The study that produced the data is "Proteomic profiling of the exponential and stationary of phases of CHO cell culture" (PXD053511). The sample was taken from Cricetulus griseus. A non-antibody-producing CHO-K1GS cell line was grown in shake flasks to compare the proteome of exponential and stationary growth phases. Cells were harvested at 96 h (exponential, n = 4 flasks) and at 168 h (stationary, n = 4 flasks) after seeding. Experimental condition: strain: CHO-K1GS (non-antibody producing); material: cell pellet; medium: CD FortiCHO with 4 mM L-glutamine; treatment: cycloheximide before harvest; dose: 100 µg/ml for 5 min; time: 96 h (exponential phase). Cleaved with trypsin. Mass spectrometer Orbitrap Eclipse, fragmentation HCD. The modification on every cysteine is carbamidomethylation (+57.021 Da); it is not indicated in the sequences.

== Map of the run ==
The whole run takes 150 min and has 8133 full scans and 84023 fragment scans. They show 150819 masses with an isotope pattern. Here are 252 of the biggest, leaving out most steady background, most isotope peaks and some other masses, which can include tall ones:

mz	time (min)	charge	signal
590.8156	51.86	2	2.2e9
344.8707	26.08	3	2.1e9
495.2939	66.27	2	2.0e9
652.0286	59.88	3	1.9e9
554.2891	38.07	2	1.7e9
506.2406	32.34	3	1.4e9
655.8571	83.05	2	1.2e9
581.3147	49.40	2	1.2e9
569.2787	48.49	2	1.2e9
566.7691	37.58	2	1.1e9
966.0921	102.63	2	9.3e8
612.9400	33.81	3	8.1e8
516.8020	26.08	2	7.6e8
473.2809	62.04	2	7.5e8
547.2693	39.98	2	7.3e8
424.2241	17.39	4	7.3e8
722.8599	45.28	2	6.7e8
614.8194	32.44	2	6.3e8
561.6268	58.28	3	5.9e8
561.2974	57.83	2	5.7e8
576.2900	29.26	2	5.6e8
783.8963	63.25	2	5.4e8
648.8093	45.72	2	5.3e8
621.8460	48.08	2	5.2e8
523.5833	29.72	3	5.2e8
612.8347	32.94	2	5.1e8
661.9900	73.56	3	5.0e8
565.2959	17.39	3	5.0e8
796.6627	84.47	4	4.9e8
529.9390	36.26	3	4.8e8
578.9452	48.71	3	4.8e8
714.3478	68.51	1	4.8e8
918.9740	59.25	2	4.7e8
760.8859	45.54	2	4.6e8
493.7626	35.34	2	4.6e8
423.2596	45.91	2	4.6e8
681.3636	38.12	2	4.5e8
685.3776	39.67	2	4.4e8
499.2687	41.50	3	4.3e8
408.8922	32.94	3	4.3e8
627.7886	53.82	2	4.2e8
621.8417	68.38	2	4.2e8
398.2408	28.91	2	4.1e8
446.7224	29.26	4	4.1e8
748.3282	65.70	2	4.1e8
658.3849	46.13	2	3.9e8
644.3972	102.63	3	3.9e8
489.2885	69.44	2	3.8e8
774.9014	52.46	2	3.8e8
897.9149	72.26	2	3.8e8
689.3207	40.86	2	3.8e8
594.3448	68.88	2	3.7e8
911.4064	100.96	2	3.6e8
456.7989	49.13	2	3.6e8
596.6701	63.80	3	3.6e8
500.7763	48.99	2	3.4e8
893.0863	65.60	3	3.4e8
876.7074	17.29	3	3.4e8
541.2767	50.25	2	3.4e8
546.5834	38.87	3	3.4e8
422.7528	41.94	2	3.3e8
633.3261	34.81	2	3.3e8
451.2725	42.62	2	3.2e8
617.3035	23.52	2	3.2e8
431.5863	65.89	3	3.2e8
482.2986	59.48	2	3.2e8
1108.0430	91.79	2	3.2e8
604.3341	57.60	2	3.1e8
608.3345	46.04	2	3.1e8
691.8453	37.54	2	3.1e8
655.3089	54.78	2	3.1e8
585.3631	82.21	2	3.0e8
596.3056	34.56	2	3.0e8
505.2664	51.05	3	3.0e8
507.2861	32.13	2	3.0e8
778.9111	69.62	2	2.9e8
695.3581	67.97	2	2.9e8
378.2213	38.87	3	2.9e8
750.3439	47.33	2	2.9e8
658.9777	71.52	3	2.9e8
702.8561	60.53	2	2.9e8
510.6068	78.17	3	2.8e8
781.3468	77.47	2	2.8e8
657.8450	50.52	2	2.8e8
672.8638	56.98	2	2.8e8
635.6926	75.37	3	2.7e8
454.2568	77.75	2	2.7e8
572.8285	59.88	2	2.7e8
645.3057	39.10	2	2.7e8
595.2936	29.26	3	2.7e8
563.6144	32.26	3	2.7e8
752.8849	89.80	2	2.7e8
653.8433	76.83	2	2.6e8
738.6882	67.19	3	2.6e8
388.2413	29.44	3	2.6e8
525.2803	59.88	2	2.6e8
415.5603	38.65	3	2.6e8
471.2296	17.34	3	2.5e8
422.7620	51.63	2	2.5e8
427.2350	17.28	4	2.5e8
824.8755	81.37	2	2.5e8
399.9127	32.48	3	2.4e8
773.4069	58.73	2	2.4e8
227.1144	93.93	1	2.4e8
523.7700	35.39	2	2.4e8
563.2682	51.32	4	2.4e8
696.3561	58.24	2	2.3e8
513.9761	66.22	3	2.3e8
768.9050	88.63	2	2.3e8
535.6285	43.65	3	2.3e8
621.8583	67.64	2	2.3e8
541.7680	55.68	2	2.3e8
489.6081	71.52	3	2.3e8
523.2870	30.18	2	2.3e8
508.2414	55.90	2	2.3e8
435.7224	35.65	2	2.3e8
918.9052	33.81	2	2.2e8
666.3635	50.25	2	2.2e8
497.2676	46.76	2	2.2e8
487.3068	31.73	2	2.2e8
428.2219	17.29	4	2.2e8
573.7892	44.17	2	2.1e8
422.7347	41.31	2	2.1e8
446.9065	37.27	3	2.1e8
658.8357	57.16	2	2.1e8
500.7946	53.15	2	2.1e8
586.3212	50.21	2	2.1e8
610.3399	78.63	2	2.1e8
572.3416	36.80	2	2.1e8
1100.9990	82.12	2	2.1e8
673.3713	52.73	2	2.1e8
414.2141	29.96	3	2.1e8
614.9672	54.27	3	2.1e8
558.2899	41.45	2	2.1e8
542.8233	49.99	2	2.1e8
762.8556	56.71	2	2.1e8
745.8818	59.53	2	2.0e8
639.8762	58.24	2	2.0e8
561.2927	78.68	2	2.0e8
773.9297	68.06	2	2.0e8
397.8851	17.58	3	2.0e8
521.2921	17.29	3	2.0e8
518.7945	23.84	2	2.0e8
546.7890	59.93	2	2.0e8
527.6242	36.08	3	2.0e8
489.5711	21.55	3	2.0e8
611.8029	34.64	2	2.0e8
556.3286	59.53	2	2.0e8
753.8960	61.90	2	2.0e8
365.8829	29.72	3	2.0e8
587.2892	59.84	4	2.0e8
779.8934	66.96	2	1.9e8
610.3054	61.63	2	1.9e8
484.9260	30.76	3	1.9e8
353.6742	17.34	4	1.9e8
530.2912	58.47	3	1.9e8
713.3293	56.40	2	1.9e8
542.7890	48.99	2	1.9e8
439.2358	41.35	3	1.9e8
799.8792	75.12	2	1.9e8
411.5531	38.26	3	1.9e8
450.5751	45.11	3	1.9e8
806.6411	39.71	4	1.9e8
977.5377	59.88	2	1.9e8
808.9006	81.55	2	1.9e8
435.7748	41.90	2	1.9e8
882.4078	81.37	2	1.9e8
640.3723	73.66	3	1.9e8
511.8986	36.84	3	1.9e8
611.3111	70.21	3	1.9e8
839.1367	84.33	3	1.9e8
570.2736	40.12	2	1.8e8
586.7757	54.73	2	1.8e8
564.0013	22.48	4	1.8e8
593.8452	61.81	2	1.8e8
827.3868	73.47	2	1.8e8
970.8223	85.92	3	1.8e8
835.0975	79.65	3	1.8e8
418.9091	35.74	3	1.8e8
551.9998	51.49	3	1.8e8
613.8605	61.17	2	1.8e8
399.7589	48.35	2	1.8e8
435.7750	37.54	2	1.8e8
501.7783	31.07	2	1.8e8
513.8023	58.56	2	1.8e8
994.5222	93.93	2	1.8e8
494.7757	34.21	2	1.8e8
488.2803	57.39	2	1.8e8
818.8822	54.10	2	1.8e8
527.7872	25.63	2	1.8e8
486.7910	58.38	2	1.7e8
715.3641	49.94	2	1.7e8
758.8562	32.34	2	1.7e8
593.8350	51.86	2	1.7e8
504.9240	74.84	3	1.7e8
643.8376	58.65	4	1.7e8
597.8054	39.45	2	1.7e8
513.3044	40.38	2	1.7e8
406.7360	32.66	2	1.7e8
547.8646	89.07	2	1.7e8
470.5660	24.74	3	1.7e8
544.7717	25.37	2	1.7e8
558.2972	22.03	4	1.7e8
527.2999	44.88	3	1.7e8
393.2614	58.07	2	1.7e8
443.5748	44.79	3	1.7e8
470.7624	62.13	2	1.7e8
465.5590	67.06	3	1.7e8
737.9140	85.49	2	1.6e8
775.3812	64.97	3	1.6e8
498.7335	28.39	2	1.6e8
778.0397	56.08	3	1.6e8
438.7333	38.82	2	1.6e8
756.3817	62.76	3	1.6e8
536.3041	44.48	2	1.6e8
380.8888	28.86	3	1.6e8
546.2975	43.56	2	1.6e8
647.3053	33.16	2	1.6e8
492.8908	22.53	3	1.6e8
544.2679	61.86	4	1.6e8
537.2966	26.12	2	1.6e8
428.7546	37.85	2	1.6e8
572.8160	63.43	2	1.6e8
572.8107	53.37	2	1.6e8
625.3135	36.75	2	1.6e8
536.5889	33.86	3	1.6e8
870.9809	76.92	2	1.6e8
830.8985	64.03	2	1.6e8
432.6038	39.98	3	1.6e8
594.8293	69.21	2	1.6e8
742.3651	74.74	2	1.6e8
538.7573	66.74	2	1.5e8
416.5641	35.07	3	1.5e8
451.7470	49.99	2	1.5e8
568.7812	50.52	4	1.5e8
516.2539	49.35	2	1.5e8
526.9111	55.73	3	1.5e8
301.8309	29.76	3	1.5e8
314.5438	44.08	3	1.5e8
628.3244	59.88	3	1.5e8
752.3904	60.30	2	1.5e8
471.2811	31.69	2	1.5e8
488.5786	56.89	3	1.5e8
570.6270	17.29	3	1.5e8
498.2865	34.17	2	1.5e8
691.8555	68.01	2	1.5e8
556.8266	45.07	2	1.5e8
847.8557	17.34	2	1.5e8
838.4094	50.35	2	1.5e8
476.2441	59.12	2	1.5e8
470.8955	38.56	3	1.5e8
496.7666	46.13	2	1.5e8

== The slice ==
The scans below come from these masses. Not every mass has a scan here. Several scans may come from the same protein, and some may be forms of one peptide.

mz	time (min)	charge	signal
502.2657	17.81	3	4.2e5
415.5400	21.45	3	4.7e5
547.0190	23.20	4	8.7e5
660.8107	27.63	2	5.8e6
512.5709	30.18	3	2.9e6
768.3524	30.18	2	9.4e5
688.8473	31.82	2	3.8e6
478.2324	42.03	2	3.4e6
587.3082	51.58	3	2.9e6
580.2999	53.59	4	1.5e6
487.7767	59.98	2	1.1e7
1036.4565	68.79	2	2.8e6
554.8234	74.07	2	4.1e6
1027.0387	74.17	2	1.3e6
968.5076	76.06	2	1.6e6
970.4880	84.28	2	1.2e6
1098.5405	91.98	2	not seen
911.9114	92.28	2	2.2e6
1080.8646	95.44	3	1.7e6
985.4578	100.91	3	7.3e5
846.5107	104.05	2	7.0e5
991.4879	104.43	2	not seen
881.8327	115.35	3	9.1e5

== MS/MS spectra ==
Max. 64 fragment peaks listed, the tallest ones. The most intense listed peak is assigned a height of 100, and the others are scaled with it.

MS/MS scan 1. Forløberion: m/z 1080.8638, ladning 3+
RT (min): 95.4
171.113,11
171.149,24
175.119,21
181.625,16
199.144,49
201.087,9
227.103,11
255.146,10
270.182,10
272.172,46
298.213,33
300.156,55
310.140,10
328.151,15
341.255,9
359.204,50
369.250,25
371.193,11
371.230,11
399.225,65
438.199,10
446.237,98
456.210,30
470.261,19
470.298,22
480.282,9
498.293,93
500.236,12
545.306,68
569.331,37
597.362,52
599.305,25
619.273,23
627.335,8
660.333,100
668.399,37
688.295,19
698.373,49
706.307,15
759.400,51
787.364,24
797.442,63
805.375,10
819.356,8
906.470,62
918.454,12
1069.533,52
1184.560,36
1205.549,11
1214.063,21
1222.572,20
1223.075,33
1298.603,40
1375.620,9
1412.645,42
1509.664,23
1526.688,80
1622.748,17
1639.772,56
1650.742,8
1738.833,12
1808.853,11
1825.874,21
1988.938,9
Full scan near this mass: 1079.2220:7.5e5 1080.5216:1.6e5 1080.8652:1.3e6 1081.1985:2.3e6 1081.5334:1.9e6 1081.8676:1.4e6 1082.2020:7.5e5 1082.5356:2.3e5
Top candidate: VVVAEVAEPETQYSVLNNNDYFVDVSSPR - high, 99%
Fragment assignments: 175.119 y1 | 272.172 y2 | 359.204 y3 | 446.237 y4 | 545.306 y5 | 660.333 y6 | 759.400 y7 | 906.470 y8 | 1069.533 y9 | 1184.560 y10 | 1298.603 y11 | 1412.645 y12 | 1526.688 y13 | 1639.772 y14 | 1738.833 y15 | 1825.874 y16 | 1988.938 y17 | 1222.572 y21++ | 199.144 b2 | 298.213 b3 | 369.250 b4 | 498.293 b5 | 597.362 b6 | 668.399 b7 | 797.442 b8 | 255.146 y2-NH3 | 1509.664 y13-NH3 | 1622.748 y14-NH3 | 1808.853 y16-NH3 | 1214.063 y21-NH3++ | 480.282 b5-H2O | 171.149 a2 | 341.255 a4 | 470.298 a5 | 171.113 int(VA) | 201.087 int(AE) | 227.103 int(EP) | 270.182 int(VVA) | 300.156 int(VAE) | 310.140 int(PET-H2O) | 328.151 int(PET) | 371.193 int(AEVA) | 399.225 int(VVAE) | 456.210 int(PETQ) | 619.273 int(PETQY) | 706.307 int(PETQYS) | 1223.075 y21++ M+1

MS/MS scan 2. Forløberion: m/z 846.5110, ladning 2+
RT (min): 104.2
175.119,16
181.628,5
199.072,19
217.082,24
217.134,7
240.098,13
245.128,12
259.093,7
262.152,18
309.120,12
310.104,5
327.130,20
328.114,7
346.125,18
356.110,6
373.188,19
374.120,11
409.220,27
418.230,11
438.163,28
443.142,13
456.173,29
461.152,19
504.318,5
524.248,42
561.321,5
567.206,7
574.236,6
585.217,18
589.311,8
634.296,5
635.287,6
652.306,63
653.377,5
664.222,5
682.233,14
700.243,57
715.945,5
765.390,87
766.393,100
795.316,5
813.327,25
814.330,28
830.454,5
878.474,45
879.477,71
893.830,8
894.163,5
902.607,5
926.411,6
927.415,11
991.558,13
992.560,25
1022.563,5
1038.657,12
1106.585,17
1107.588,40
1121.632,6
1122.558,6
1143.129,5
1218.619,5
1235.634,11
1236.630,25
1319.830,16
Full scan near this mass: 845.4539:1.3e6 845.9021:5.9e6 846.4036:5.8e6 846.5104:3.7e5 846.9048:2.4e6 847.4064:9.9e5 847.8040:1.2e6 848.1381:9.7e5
Top candidate: no reliable match

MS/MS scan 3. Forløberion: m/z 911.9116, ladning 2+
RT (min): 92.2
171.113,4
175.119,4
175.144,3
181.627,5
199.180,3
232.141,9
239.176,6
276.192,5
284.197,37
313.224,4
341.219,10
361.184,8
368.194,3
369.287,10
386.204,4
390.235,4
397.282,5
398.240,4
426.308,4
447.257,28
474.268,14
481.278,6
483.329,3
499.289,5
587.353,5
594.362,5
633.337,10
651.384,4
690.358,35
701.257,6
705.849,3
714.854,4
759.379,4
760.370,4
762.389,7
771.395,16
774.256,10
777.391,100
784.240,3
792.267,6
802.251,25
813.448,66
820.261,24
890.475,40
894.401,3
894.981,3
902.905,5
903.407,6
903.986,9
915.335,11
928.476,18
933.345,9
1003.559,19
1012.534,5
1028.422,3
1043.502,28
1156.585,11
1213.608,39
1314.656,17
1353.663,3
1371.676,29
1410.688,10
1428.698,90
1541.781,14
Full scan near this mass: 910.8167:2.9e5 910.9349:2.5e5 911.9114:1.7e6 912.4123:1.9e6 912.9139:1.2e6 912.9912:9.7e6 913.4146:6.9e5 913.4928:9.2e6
Top candidate: no peptide assigned

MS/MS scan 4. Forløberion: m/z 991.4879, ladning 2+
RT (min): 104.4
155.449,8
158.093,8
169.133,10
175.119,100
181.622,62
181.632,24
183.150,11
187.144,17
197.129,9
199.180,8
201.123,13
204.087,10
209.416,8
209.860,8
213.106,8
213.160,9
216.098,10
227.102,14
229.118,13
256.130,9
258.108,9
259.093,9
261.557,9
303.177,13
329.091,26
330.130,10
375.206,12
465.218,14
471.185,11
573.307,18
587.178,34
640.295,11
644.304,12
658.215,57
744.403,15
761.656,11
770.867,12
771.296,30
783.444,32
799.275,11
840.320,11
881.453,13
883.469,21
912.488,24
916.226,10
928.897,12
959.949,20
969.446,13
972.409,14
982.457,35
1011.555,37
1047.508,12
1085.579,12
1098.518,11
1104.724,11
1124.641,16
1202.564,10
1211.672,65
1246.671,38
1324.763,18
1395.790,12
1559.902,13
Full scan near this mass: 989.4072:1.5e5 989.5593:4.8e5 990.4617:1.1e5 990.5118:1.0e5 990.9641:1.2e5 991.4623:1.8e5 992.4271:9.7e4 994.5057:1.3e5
Top candidate: [Gln->pyro-Glu]-QGCEEAISLVEPLPTPMK - high, 99%
Fragment assignments: 375.206 y3 | 573.307 y5 | 783.444 y7 | 912.488 y8 | 1011.555 y9 | 1124.641 y10 | 1211.672 y11 | 1324.763 y12 | 1395.790 y13 | 329.091 b3 | 587.178 b5 | 658.215 b6 | 771.296 b7 | 840.320 b8-H2O | 330.130 int(EEA)

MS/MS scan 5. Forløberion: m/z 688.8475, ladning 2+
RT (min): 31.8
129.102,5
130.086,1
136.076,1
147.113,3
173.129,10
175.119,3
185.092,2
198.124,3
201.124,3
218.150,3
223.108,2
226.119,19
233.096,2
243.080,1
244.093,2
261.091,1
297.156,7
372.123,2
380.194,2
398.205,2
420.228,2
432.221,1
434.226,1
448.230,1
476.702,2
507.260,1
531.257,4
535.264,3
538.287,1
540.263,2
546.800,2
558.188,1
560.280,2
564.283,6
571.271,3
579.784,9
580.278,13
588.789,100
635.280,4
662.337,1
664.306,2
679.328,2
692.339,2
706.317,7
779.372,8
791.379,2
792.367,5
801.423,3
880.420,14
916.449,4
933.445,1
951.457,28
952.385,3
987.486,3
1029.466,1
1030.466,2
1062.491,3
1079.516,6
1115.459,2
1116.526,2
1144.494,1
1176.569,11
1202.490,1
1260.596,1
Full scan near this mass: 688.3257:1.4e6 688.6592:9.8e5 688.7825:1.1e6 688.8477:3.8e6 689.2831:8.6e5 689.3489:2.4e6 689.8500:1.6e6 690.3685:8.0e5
Top candidate: SLPQATSQGSCLK - high, 99%
Fragment assignments: 147.113 y1 | 420.228 y3 | 507.260 y4 | 564.283 y5 | 692.339 y6 | 779.372 y7 | 880.420 y8 | 951.457 y9 | 1079.516 y10 | 540.263 y10++ | 1176.569 y11 | 588.789 y11++ | 201.124 b2 | 129.102 y1-H2O | 130.086 y1-NH3 | 933.445 y9-H2O | 1062.491 y10-NH3 | 531.257 y10-H2O++ | 579.784 y11-H2O++ | 580.278 y11-NH3++ | 173.129 a2 | 198.124 int(PQ-CO) | 226.119 int(PQ) | 297.156 int(PQA) | 398.205 int(PQAT)
Probably mixed in: EMEADLQQQER (2+, m/z 688.81): 175.119 y1 | 261.091 b2 | 432.221 y3 | 560.280 y4 | 801.423 y6 | 916.449 y7 | 987.486 y8 | 1116.526 y9

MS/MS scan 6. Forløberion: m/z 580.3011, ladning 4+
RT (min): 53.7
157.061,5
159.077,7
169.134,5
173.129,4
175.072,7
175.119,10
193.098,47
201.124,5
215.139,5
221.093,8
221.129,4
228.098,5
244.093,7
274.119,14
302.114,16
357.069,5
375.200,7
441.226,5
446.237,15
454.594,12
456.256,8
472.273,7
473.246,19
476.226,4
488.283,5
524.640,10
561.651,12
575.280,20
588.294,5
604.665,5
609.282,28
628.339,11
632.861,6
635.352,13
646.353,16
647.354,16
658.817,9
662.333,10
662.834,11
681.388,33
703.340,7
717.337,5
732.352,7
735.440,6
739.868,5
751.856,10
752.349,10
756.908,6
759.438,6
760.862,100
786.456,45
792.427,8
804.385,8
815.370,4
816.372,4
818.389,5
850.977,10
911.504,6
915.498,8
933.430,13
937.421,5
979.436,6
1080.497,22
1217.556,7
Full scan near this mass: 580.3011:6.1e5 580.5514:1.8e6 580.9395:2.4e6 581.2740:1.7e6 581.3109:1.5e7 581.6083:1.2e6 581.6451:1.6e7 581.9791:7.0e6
Top candidate: SSADQEEPLPHELRPSAVLSR - fairly high, 90%
Fragment assignments: 175.119 y1 | 632.861 y11++ | 681.388 y12++ | 454.594 y12+++ | 786.456 y14++ | 524.640 y14+++ | 850.977 y15++ | 915.498 y16++ | 175.072 b2 | 717.337 b13++ | 157.061 b2-H2O | 228.098 b3-H2O
Probably mixed in: GYGFVHFETQEAAER (3+, m/z 580.94): 221.093 b2 | 375.200 y3 | 446.237 y4 | 575.280 y5 | 703.340 y6 | 804.385 y7 | 933.430 y8 | 937.421 b8 | 1080.497 y9 | 1217.556 y10

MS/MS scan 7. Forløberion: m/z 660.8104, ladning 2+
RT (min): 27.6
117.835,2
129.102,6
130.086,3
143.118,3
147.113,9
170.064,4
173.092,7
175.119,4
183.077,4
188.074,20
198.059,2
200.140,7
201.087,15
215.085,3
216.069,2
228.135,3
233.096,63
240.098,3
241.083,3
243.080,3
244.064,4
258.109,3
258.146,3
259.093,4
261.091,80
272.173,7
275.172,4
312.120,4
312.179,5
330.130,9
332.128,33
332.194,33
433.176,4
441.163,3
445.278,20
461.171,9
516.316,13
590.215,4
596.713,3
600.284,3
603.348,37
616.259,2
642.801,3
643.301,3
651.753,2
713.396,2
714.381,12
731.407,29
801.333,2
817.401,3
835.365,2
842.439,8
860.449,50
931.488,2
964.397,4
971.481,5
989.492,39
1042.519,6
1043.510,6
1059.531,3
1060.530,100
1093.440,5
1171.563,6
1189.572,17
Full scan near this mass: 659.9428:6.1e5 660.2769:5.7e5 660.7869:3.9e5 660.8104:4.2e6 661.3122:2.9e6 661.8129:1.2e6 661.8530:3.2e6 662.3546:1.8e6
Top candidate: MEAEEQSALGQK - high, 99%
Fragment assignments: 147.113 y1 | 275.172 y2 | 332.194 y3 | 445.278 y4 | 516.316 y5 | 603.348 y6 | 731.407 y7 | 860.449 y8 | 989.492 y9 | 1060.530 y10 | 1189.572 y11 | 261.091 b2 | 332.128 b3 | 461.171 b4 | 590.215 b5 | 129.102 y1-H2O | 130.086 y1-NH3 | 258.146 y2-NH3 | 713.396 y7-H2O | 714.381 y7-NH3 | 842.439 y8-H2O | 971.481 y9-H2O | 1042.519 y10-H2O | 1043.510 y10-NH3 | 1171.563 y11-H2O | 243.080 b2-H2O | 233.096 a2 | 433.176 a4 | 173.092 int(EA-CO) | 183.077 int(EA-H2O) | 201.087 int(EA) | 240.098 int(EQ-H2O) | 241.083 int(EE-H2O) | 258.109 int(EQ) | 259.093 int(EE) | 312.120 int(EAE-H2O) | 330.130 int(EAE)

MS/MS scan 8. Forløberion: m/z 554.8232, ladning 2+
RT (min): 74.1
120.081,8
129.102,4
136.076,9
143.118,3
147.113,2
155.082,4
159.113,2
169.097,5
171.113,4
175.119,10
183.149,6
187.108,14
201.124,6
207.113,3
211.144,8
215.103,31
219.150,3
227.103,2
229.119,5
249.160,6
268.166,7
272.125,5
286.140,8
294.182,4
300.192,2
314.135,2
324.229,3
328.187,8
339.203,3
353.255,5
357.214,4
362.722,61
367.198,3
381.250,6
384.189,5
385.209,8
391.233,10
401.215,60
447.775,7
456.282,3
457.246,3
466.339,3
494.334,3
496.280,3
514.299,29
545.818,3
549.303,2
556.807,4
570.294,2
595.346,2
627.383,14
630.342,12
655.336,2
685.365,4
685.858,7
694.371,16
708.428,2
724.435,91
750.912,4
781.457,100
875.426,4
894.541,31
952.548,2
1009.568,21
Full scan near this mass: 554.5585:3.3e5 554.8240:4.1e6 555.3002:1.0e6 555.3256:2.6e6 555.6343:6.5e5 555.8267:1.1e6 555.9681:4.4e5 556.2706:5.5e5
Top candidate: VDLGPLLPER - high, 99%
Fragment assignments: 175.119 y1 | 401.215 y3 | 514.299 y4 | 627.383 y5 | 724.435 y6 | 362.722 y6++ | 781.457 y7 | 391.233 y7++ | 894.541 y8 | 447.775 y8++ | 1009.568 y9 | 215.103 b2 | 328.187 b3 | 385.209 b4 | 595.346 b6 | 708.428 b7 | 384.189 y3-NH3 | 367.198 b4-H2O | 187.108 a2 | 300.192 a3 | 357.214 a4 | 545.818 p-H2O++ | 143.118 int(LG-CO) | 155.082 int(GP) | 171.113 int(LG) | 183.149 int(PL-CO) | 201.124 int(DL-CO) | 211.144 int(PL) | 227.103 int(PE) | 229.119 int(DL) | 268.166 int(LGP) | 286.140 int(DLG) | 324.229 int(PLL) | 381.250 int(LGPL)

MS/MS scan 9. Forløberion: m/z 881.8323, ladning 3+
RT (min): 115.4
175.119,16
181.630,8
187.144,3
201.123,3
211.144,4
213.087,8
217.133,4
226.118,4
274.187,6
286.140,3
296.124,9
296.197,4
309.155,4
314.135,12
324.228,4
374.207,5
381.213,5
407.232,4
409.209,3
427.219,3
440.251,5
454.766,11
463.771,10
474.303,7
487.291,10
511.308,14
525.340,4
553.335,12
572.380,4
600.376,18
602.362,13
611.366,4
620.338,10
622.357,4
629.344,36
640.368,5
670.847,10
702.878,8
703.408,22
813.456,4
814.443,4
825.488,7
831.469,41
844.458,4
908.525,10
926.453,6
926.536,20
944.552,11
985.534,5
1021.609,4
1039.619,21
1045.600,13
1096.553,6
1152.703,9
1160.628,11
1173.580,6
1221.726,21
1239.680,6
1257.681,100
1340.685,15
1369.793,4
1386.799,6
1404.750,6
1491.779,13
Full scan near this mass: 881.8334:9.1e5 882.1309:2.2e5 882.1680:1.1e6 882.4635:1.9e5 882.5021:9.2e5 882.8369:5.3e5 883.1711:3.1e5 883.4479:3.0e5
Top candidate: LPLYLPQTLISFPDTIQTQTVVR - high, 99%
Fragment assignments: 175.119 y1 | 274.187 y2 | 474.303 y4 | 602.362 y5 | 703.408 y6 | 831.469 y7 | 944.552 y8 | 1045.600 y9 | 1160.628 y10 | 1257.681 y11 | 629.344 y11++ | 1404.750 y12 | 702.878 y12++ | 1491.779 y13 | 211.144 b2 | 324.228 b3 | 487.291 b4 | 600.376 b5 | 825.488 b7 | 926.536 b8 | 1039.619 b9 | 1152.703 b10 | 1386.799 b12 | 813.456 y7-H2O | 814.443 y7-NH3 | 407.232 y7-H2O++ | 463.771 y8-H2O++ | 1239.680 y11-H2O | 620.338 y11-H2O++ | 908.525 b8-H2O | 1021.609 b9-H2O | 1221.726 b11-H2O | 572.380 a5 | 201.123 int(IS) | 213.087 int(PD) | 226.118 int(PQ) | 296.124 int(PDT-H2O) | 314.135 int(PDT) | 374.207 int(PLY) | 427.219 int(PDTI) | 440.251 int(LPQT) | 553.335 int(PQTLI) | 640.368 int(PQTLIS)

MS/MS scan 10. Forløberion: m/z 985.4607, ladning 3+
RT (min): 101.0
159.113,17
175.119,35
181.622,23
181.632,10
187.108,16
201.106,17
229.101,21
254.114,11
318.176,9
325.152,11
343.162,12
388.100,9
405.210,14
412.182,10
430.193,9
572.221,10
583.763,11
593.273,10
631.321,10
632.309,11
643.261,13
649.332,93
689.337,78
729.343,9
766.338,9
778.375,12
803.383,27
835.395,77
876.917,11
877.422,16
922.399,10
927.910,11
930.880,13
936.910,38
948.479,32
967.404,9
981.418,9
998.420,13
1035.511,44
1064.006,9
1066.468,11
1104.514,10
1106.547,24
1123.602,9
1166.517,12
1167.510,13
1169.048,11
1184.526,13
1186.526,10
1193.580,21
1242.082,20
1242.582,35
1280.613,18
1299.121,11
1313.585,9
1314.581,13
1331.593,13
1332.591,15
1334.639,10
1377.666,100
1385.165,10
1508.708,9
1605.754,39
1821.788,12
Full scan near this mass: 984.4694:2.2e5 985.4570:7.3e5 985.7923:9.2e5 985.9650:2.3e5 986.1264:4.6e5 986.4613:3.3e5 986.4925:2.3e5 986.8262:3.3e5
Top candidate: SVFGSSNSSFTTFPMPSSASLGEPFSGNK - high, 99%
Fragment assignments: 318.176 y3 | 405.210 y4 | 649.332 y6 | 778.375 y7 | 835.395 y8 | 948.479 y9 | 1035.511 y10 | 1106.547 y11 | 1193.580 y12 | 1280.613 y13 | 1377.666 y14 | 689.337 y14++ | 1508.708 y15 | 1605.754 y16 | 803.383 y16++ | 876.917 y17++ | 187.108 b2 | 766.338 b8 | 631.321 y6-H2O | 632.309 y6-NH3 | 1184.526 b12-H2O | 1331.593 b13-H2O | 159.113 a2 | 201.106 int(PM-CO) | 229.101 int(PM) | 343.162 int(PSSA) | 430.193 int(PSSAS) | 877.422 y17++ M+1 | 1332.591 b13-H2O M+1

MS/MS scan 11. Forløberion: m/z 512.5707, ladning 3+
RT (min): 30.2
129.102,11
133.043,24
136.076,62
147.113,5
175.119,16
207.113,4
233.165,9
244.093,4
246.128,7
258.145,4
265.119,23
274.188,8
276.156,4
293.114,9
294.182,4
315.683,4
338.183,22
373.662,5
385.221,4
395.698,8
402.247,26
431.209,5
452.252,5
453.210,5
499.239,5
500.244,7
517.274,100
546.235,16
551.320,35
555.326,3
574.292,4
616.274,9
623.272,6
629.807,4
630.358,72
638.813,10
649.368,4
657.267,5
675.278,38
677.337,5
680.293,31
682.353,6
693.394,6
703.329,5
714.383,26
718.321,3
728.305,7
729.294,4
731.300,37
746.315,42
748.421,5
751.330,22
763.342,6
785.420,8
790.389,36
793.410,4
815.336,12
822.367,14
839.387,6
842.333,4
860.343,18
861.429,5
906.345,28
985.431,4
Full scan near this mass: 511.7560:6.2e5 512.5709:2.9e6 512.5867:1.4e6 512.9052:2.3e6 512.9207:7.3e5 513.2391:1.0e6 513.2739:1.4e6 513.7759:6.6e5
Top candidate: KGNMDEACIDQVR - high, 99%
Fragment assignments: 175.119 y1 | 274.188 y2 | 402.247 y3 | 517.274 y4 | 630.358 y5 | 315.683 y5++ | 790.389 y6 | 395.698 y6++ | 861.429 y7 | 431.209 b4 | 546.235 b5 | 675.278 b6 | 746.315 b7 | 373.662 b7++ | 906.345 b8 | 385.221 y3-NH3 | 500.244 y4-NH3 | 657.267 b6-H2O | 728.305 b7-H2O | 729.294 b7-NH3 | 718.321 a7 | 244.093 int(DQ) | 133.043 immonium C(cam)

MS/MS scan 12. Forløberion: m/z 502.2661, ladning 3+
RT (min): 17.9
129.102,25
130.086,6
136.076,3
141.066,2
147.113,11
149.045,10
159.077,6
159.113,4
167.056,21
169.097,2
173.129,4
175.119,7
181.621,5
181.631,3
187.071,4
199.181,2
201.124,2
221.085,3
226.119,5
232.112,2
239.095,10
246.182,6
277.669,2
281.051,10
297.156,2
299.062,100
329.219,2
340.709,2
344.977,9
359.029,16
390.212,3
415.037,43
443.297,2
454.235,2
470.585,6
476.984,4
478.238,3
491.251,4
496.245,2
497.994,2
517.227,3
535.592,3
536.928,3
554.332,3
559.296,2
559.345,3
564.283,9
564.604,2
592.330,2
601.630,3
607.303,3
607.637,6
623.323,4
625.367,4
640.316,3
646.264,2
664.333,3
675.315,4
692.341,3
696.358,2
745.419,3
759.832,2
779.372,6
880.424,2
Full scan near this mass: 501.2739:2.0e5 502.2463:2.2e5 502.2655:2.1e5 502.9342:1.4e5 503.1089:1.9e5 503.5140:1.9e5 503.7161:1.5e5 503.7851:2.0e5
Relative to scan 5, this peptide measures about 128.10 Da heavier. Recurring here: scan 5's y1, y5, y6, y7 and y8. Shifted by that mass: scan 5's b2 to 329.219 (b3 here).
Top candidate: KSLPQATSQGSCLK - fairly high, 90%
Fragment assignments: 147.113 y1 | 564.283 y5 | 692.341 y6 | 779.372 y7 | 880.424 y8 | 329.219 b3 | 554.332 b5 | 277.669 b5++ | 625.367 b6 | 129.102 y1-H2O | 130.086 y1-NH3 | 675.315 y6-NH3 | 491.251 b10-NH3++

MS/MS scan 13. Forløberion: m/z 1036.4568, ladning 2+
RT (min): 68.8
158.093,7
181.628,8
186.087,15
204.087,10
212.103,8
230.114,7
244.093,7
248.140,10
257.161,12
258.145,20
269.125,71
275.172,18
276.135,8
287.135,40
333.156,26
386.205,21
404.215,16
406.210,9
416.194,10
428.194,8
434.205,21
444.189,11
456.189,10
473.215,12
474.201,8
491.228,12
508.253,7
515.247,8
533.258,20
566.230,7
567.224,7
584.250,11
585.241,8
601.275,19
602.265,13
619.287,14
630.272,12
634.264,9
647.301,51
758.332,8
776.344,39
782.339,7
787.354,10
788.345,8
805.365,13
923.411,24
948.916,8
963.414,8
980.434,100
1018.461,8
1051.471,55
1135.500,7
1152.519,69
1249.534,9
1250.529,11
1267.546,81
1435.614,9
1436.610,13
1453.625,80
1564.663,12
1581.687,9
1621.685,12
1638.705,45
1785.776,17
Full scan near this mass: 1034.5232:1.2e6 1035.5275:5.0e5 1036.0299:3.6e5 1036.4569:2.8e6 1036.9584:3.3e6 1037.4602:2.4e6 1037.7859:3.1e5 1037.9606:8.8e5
Top candidate: GTQFGQWDTAGFENEEQK - high, 99%
Fragment assignments: 275.172 y2 | 404.215 y3 | 533.258 y4 | 647.301 y5 | 776.344 y6 | 923.411 y7 | 980.434 y8 | 1051.471 y9 | 1152.519 y10 | 1267.546 y11 | 1453.625 y12 | 1581.687 y13 | 1638.705 y14 | 1785.776 y15 | 287.135 b3 | 434.205 b4 | 491.228 b5 | 619.287 b6 | 805.365 b7 | 257.161 y2-H2O | 258.145 y2-NH3 | 386.205 y3-H2O | 515.247 y4-H2O | 630.272 y5-NH3 | 758.332 y6-H2O | 963.414 y8-NH3 | 1135.500 y10-NH3 | 1249.534 y11-H2O | 1250.529 y11-NH3 | 1435.614 y12-H2O | 1436.610 y12-NH3 | 1564.663 y13-NH3 | 782.339 y13-H2O++ | 1621.685 y14-NH3 | 948.916 y16-NH3++ | 269.125 b3-H2O | 416.194 b4-H2O | 473.215 b5-H2O | 474.201 b5-NH3 | 601.275 b6-H2O | 787.354 b7-H2O | 788.345 b7-NH3 | 406.210 a4 | 158.093 int(GQ-CO) | 186.087 int(GQ) | 212.103 int(TQ-H2O) | 230.114 int(TQ) | 244.093 int(EN) | 248.140 int(QF-CO) | 276.135 int(QF) | 333.156 int(QFG)

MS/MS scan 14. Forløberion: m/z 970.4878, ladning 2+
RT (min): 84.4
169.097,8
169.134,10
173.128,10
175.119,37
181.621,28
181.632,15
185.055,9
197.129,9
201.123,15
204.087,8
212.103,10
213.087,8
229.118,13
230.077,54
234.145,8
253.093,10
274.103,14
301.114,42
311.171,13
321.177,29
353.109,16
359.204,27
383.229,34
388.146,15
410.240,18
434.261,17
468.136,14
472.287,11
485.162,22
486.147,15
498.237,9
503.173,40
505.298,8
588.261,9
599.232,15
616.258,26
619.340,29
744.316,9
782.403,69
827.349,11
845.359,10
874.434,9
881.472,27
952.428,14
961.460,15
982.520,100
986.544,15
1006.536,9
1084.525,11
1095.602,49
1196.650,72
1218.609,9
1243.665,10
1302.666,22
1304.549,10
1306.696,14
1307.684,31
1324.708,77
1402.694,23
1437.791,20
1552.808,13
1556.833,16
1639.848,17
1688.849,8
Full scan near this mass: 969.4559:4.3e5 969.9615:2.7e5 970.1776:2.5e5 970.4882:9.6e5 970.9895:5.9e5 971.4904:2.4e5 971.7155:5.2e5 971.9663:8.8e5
Top candidate: DNASDIQTLTVYNALSSK - high, 99%
Fragment assignments: 234.145 y2 | 321.177 y3 | 434.261 y4 | 505.298 y5 | 619.340 y6 | 782.403 y7 | 881.472 y8 | 982.520 y9 | 1095.602 y10 | 1196.650 y11 | 1324.708 y12 | 1437.791 y13 | 1552.808 y14 | 1639.848 y15 | 230.077 b2 | 301.114 b3 | 388.146 b4 | 503.173 b5 | 616.258 b6 | 744.316 b7 | 845.359 b8 | 1306.696 y12-H2O | 1307.684 y12-NH3 | 485.162 b5-H2O | 486.147 b5-NH3 | 599.232 b6-NH3 | 827.349 b8-H2O | 588.261 a6 | 173.128 int(TV-CO) | 201.123 int(TV) | 229.118 int(DI) | 274.103 int(ASD)

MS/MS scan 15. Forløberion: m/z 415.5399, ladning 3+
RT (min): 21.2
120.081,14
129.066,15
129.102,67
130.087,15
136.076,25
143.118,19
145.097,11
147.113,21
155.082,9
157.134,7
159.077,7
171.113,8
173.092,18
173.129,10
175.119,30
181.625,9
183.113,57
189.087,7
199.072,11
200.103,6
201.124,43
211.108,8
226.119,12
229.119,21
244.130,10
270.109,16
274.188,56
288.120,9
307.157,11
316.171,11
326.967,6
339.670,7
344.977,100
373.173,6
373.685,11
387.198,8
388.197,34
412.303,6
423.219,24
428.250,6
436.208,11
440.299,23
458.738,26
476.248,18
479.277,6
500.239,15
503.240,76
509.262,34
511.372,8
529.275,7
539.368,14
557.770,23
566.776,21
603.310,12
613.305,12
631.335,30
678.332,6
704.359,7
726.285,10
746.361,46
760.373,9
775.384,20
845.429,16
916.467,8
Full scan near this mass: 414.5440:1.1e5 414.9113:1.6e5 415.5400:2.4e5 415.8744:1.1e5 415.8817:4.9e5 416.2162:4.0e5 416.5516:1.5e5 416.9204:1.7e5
Top candidate: EVQQFHSDVR - high, 99%
Fragment assignments: 175.119 y1 | 274.188 y2 | 476.248 y4 | 613.305 y5 | 307.157 y5++ | 760.373 y6 | 229.119 b2 | 436.208 y7-NH3++ | 500.239 y8-NH3++ | 211.108 b2-H2O | 201.124 a2 | 120.081 immonium F
Probably mixed in: RIVAVTGAEAQK (3+, m/z 414.91): 147.113 y1 | 440.299 b4 | 539.368 b5 | 603.310 y6 | 704.359 y7

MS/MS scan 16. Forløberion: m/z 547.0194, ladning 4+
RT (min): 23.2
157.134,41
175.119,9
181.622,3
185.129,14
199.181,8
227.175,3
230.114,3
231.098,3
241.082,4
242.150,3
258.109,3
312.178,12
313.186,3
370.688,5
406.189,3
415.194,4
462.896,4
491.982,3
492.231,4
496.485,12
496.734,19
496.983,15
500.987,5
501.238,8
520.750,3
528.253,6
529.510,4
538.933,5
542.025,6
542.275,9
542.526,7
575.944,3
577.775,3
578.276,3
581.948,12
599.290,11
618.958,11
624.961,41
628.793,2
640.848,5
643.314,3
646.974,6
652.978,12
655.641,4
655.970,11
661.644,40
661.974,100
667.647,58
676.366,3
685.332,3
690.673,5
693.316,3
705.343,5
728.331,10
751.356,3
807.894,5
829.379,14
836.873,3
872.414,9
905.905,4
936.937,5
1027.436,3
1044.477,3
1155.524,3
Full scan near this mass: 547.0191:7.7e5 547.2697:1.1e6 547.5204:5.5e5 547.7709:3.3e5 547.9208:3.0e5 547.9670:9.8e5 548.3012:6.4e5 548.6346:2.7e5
Top candidate: ALQEEIDRESGKTEASEHR - high, 99%
Fragment assignments: 175.119 y1 | 312.178 y2 | 528.253 y4 | 599.290 y5 | 728.331 y6 | 829.379 y7 | 415.194 y7++ | 462.896 y12+++ | 751.356 y13++ | 501.238 y13+++ | 807.894 y14++ | 538.933 y14+++ | 872.414 y15++ | 581.948 y15+++ | 936.937 y16++ | 624.961 y16+++ | 667.647 y17+++ | 500.987 y17++++ | 705.343 y18+++ | 185.129 b2 | 313.186 b3 | 406.189 y7-H2O++ | 685.332 y12-NH3++ | 577.775 b10-NH3++ | 157.134 a2 | 230.114 int(QE-CO) | 231.098 int(TE) | 242.150 int(LQ) | 258.109 int(QE) | 578.276 b10-NH3++ M+1

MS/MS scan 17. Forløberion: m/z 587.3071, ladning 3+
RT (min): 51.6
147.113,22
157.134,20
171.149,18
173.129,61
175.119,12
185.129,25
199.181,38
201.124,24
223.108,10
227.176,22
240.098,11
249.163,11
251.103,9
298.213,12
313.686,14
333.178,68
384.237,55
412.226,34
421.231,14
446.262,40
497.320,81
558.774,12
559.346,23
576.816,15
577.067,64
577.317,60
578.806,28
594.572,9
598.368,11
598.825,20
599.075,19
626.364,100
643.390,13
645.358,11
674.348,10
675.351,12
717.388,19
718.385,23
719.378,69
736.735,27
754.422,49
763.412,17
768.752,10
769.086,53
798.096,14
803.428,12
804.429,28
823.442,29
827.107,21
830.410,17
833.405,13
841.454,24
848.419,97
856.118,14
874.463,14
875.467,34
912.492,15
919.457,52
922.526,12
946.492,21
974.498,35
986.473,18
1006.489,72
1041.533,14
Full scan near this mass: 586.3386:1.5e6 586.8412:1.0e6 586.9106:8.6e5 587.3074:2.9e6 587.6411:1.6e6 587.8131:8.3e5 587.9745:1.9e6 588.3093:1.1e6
Top candidate: RQVLEQSAECLIGEK - high, 99%
Fragment assignments: 147.113 y1 | 333.178 y3 | 446.262 y4 | 559.346 y5 | 719.378 y6 | 848.419 y7 | 919.457 y8 | 1006.489 y9 | 384.237 b3 | 497.320 b4 | 249.163 b4++ | 626.364 b5 | 313.686 b5++ | 754.422 b6 | 841.454 b7 | 421.231 b7++ | 912.492 b8 | 1041.533 b9 | 830.410 y7-H2O | 558.774 y10-H2O++ | 823.442 b7-H2O | 412.226 b7-H2O++ | 598.368 a5 | 199.181 int(LI-CO) | 227.176 int(LI)

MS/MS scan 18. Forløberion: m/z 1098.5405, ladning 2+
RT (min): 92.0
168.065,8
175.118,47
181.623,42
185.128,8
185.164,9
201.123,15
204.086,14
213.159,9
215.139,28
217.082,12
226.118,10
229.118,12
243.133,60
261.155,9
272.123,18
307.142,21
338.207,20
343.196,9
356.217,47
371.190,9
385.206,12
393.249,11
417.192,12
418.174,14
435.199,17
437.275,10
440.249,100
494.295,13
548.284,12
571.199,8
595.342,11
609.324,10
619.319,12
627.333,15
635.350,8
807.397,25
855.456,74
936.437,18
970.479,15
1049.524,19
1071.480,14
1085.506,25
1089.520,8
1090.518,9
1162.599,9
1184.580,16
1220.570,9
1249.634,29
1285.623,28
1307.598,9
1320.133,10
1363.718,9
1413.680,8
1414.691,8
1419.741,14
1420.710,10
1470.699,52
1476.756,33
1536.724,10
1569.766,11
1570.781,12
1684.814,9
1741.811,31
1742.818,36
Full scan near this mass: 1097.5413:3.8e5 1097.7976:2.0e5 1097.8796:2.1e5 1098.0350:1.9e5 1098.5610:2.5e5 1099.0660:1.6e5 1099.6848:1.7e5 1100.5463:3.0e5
Top candidate: SESTDSLGGLSLLESTAIQCK - high, 99%
Fragment assignments: 307.142 y2 | 435.199 y3 | 548.284 y4 | 619.319 y5 | 807.397 y7 | 936.437 y8 | 1049.524 y9 | 1162.599 y10 | 1249.634 y11 | 1419.741 y13 | 1476.756 y14 | 217.082 b2 | 417.192 y3-H2O | 418.174 y3-NH3 | 1089.520 p-H2O++
Probably mixed in: EILVGDVGQTVDDPYTTFVK (2+, m/z 1098.56): 243.133 b2 | 356.217 b3 | 393.249 y3 | 494.295 y4 | 595.342 y5 | 627.333 b6 | 855.456 y7 | 970.479 y8 | 1085.506 y9 | 1184.580 y10 | 1285.623 y11 | 1413.680 y12 | 1470.699 y13 | 1569.766 y14 | 1741.811 y16

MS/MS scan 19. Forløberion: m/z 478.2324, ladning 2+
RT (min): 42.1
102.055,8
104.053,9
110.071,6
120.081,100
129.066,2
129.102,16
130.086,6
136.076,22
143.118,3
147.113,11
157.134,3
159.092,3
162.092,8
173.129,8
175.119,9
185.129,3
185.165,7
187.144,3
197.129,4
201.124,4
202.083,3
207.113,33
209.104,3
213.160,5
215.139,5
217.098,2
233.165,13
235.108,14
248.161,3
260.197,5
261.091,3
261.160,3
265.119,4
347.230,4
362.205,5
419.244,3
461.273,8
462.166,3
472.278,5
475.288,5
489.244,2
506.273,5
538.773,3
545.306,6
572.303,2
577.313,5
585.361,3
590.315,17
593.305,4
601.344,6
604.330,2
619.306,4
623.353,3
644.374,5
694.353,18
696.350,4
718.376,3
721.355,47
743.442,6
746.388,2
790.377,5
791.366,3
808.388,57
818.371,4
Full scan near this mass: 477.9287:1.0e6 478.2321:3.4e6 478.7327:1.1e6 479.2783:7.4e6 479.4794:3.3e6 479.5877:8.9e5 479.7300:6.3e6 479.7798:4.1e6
Top candidate: FSMENSLK - high, 99%
Fragment assignments: 147.113 y1 | 260.197 y2 | 347.230 y3 | 461.273 y4 | 590.315 y5 | 721.355 y6 | 808.388 y7 | 235.108 b2 | 129.102 y1-H2O | 130.086 y1-NH3 | 572.303 y5-H2O | 790.377 y7-H2O | 791.366 y7-NH3 | 217.098 b2-H2O | 207.113 a2 | 173.129 int(SL-CO) | 201.124 int(SL) | 202.083 int(NS) | 261.091 int(ME) | 462.166 int(SMEN) | 102.055 immonium E | 104.053 immonium M | 120.081 immonium F

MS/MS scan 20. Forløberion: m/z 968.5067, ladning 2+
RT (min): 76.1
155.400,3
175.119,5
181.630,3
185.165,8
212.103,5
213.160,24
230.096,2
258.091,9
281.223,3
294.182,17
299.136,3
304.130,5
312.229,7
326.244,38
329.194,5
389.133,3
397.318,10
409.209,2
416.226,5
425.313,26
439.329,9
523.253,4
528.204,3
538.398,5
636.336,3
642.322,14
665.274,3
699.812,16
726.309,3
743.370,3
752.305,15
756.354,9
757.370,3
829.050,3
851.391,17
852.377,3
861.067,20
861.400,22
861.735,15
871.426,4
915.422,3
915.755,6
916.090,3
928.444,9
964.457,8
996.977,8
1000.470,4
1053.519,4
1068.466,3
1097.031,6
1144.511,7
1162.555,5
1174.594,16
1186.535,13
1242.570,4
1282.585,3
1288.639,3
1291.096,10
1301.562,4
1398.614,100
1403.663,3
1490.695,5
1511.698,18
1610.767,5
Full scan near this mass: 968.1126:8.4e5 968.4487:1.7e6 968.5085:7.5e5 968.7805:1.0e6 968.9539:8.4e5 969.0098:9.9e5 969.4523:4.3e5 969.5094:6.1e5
Top candidate: LVLVLPDGEEQTPESPGR - high, 99%
Fragment assignments: 175.119 y1 | 329.194 y3 | 416.226 y4 | 642.322 y6 | 743.370 y7 | 871.426 y8 | 1000.470 y9 | 1186.535 y11 | 1301.562 y12 | 1398.614 y13 | 699.812 y13++ | 1511.698 y14 | 756.354 y14++ | 1610.767 y15 | 213.160 b2 | 326.244 b3 | 425.313 b4 | 538.398 b5 | 185.165 a2 | 397.318 a4 | 312.229 int(VLV)

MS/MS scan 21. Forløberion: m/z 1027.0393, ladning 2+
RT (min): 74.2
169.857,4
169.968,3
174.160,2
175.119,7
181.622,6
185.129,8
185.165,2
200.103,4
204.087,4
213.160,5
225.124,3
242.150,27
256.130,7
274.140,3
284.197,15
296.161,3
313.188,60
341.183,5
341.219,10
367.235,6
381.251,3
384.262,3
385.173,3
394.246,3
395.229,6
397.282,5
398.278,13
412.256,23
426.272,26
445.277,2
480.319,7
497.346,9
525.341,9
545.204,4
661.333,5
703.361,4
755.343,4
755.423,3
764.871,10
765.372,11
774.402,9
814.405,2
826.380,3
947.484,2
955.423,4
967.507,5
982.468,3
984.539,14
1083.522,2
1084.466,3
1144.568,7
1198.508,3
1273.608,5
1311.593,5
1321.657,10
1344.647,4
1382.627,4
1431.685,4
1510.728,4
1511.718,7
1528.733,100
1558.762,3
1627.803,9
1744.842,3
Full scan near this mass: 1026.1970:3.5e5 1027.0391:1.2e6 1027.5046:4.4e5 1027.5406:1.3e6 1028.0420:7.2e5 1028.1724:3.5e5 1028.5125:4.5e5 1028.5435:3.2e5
Top candidate: LQALVPSAECPIAEENLAK - high, 99%
Fragment assignments: 445.277 y4 | 703.361 y6 | 774.402 y7 | 984.539 y9 | 1144.568 y10 | 1273.608 y11 | 1344.647 y12 | 1431.685 y13 | 1528.733 y14 | 764.871 y14++ | 1627.803 y15 | 814.405 y15++ | 242.150 b2 | 313.188 b3 | 426.272 b4 | 525.341 b5 | 967.507 y9-NH3 | 1510.728 y14-H2O | 1511.718 y14-NH3 | 225.124 b2-NH3 | 296.161 b3-NH3 | 398.278 a4 | 497.346 a5 | 185.129 int(AL) | 185.165 int(LV-CO) | 200.103 int(QA) | 213.160 int(LV) | 256.130 int(PSA) | 284.197 int(ALV) | 381.251 int(ALVP) | 385.173 int(PSAE) | 412.256 int(QALV) | 545.204 int(PSAEC) | 765.372 y14++ M+1

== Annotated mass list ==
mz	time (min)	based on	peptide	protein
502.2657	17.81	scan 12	KSLPQATSQGSCLK	Lysine rich nucleolar protein 1 (A0A8C2MVE3)
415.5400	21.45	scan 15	EVQQFHSDVR	Mcm3ap
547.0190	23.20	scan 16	ALQEEIDRESGKTEASEHR	Lysine rich nucleolar protein 1 (A0A8C2MVE3)
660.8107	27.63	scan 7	MEAEEQSALGQK	Lysine rich nucleolar protein 1 (A0A8C2MVE3)
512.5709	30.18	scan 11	KGNMDEACIDQVR	Lysine rich nucleolar protein 1 (A0A8C2MVE3)
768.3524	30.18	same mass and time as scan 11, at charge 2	KGNMDEACIDQVR	Lysine rich nucleolar protein 1 (A0A8C2MVE3)
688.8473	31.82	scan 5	SLPQATSQGSCLK	Lysine rich nucleolar protein 1 (A0A8C2MVE3)
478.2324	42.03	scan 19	FSMENSLK	Lysine rich nucleolar protein 1 (A0A8C2MVE3)
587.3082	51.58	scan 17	RQVLEQSAECLIGEK	Lysine rich nucleolar protein 1 (A0A8C2MVE3)
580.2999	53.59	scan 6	SSADQEEPLPHELRPSAVLSR	Mcm3ap
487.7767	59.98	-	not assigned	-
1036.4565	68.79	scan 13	GTQFGQWDTAGFENEEQK	Lysine rich nucleolar protein 1 (A0A8C2MVE3)
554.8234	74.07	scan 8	VDLGPLLPER	Lysine rich nucleolar protein 1 (A0A8C2MVE3)
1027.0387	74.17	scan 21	LQALVPSAECPIAEENLAK	Mcm3ap
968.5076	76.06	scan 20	LVLVLPDGEEQTPESPGR	Mcm3ap
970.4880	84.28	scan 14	DNASDIQTLTVYNALSSK	Mcm3ap
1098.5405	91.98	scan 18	SESTDSLGGLSLLESTAIQCK	Mcm3ap
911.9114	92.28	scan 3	not assigned	-
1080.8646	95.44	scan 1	VVVAEVAEPETQYSVLNNNDYFVDVSSPR	Lysine rich nucleolar protein 1 (A0A8C2MVE3)
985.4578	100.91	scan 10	SVFGSSNSSFTTFPMPSSASLGEPFSGNK	Mcm3ap
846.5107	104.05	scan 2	not assigned	-
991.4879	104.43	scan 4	[Gln->pyro-Glu]-QGCEEAISLVEPLPTPMK	Mcm3ap
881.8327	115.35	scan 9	LPLYLPQTLISFPDTIQTQTVVR	Mcm3ap

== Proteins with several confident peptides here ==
- Scans 1, 5, 7, 8, 11, 12, 13, 16, 17 and 19: 10 peptides of Lysine rich nucleolar protein 1 (A0A8C2MVE3). These scans cover residues 60-69, 78-106, 159-173, 179-192, 246-257, 288-295, 374-386, 389-407 and 415-432 of its 517 residues.
- Scans 4, 6, 9, 10, 14, 15, 18, 20 and 21: 9 peptides of Germinal-center associated nuclear protein (Mcm3ap, G3H8X9). These scans cover residues 238-266, 271-288, 419-439, 678-698, 822-831, 1274-1292, 1360-1377, 1399-1416 and 1897-1919 of its 1979 residues.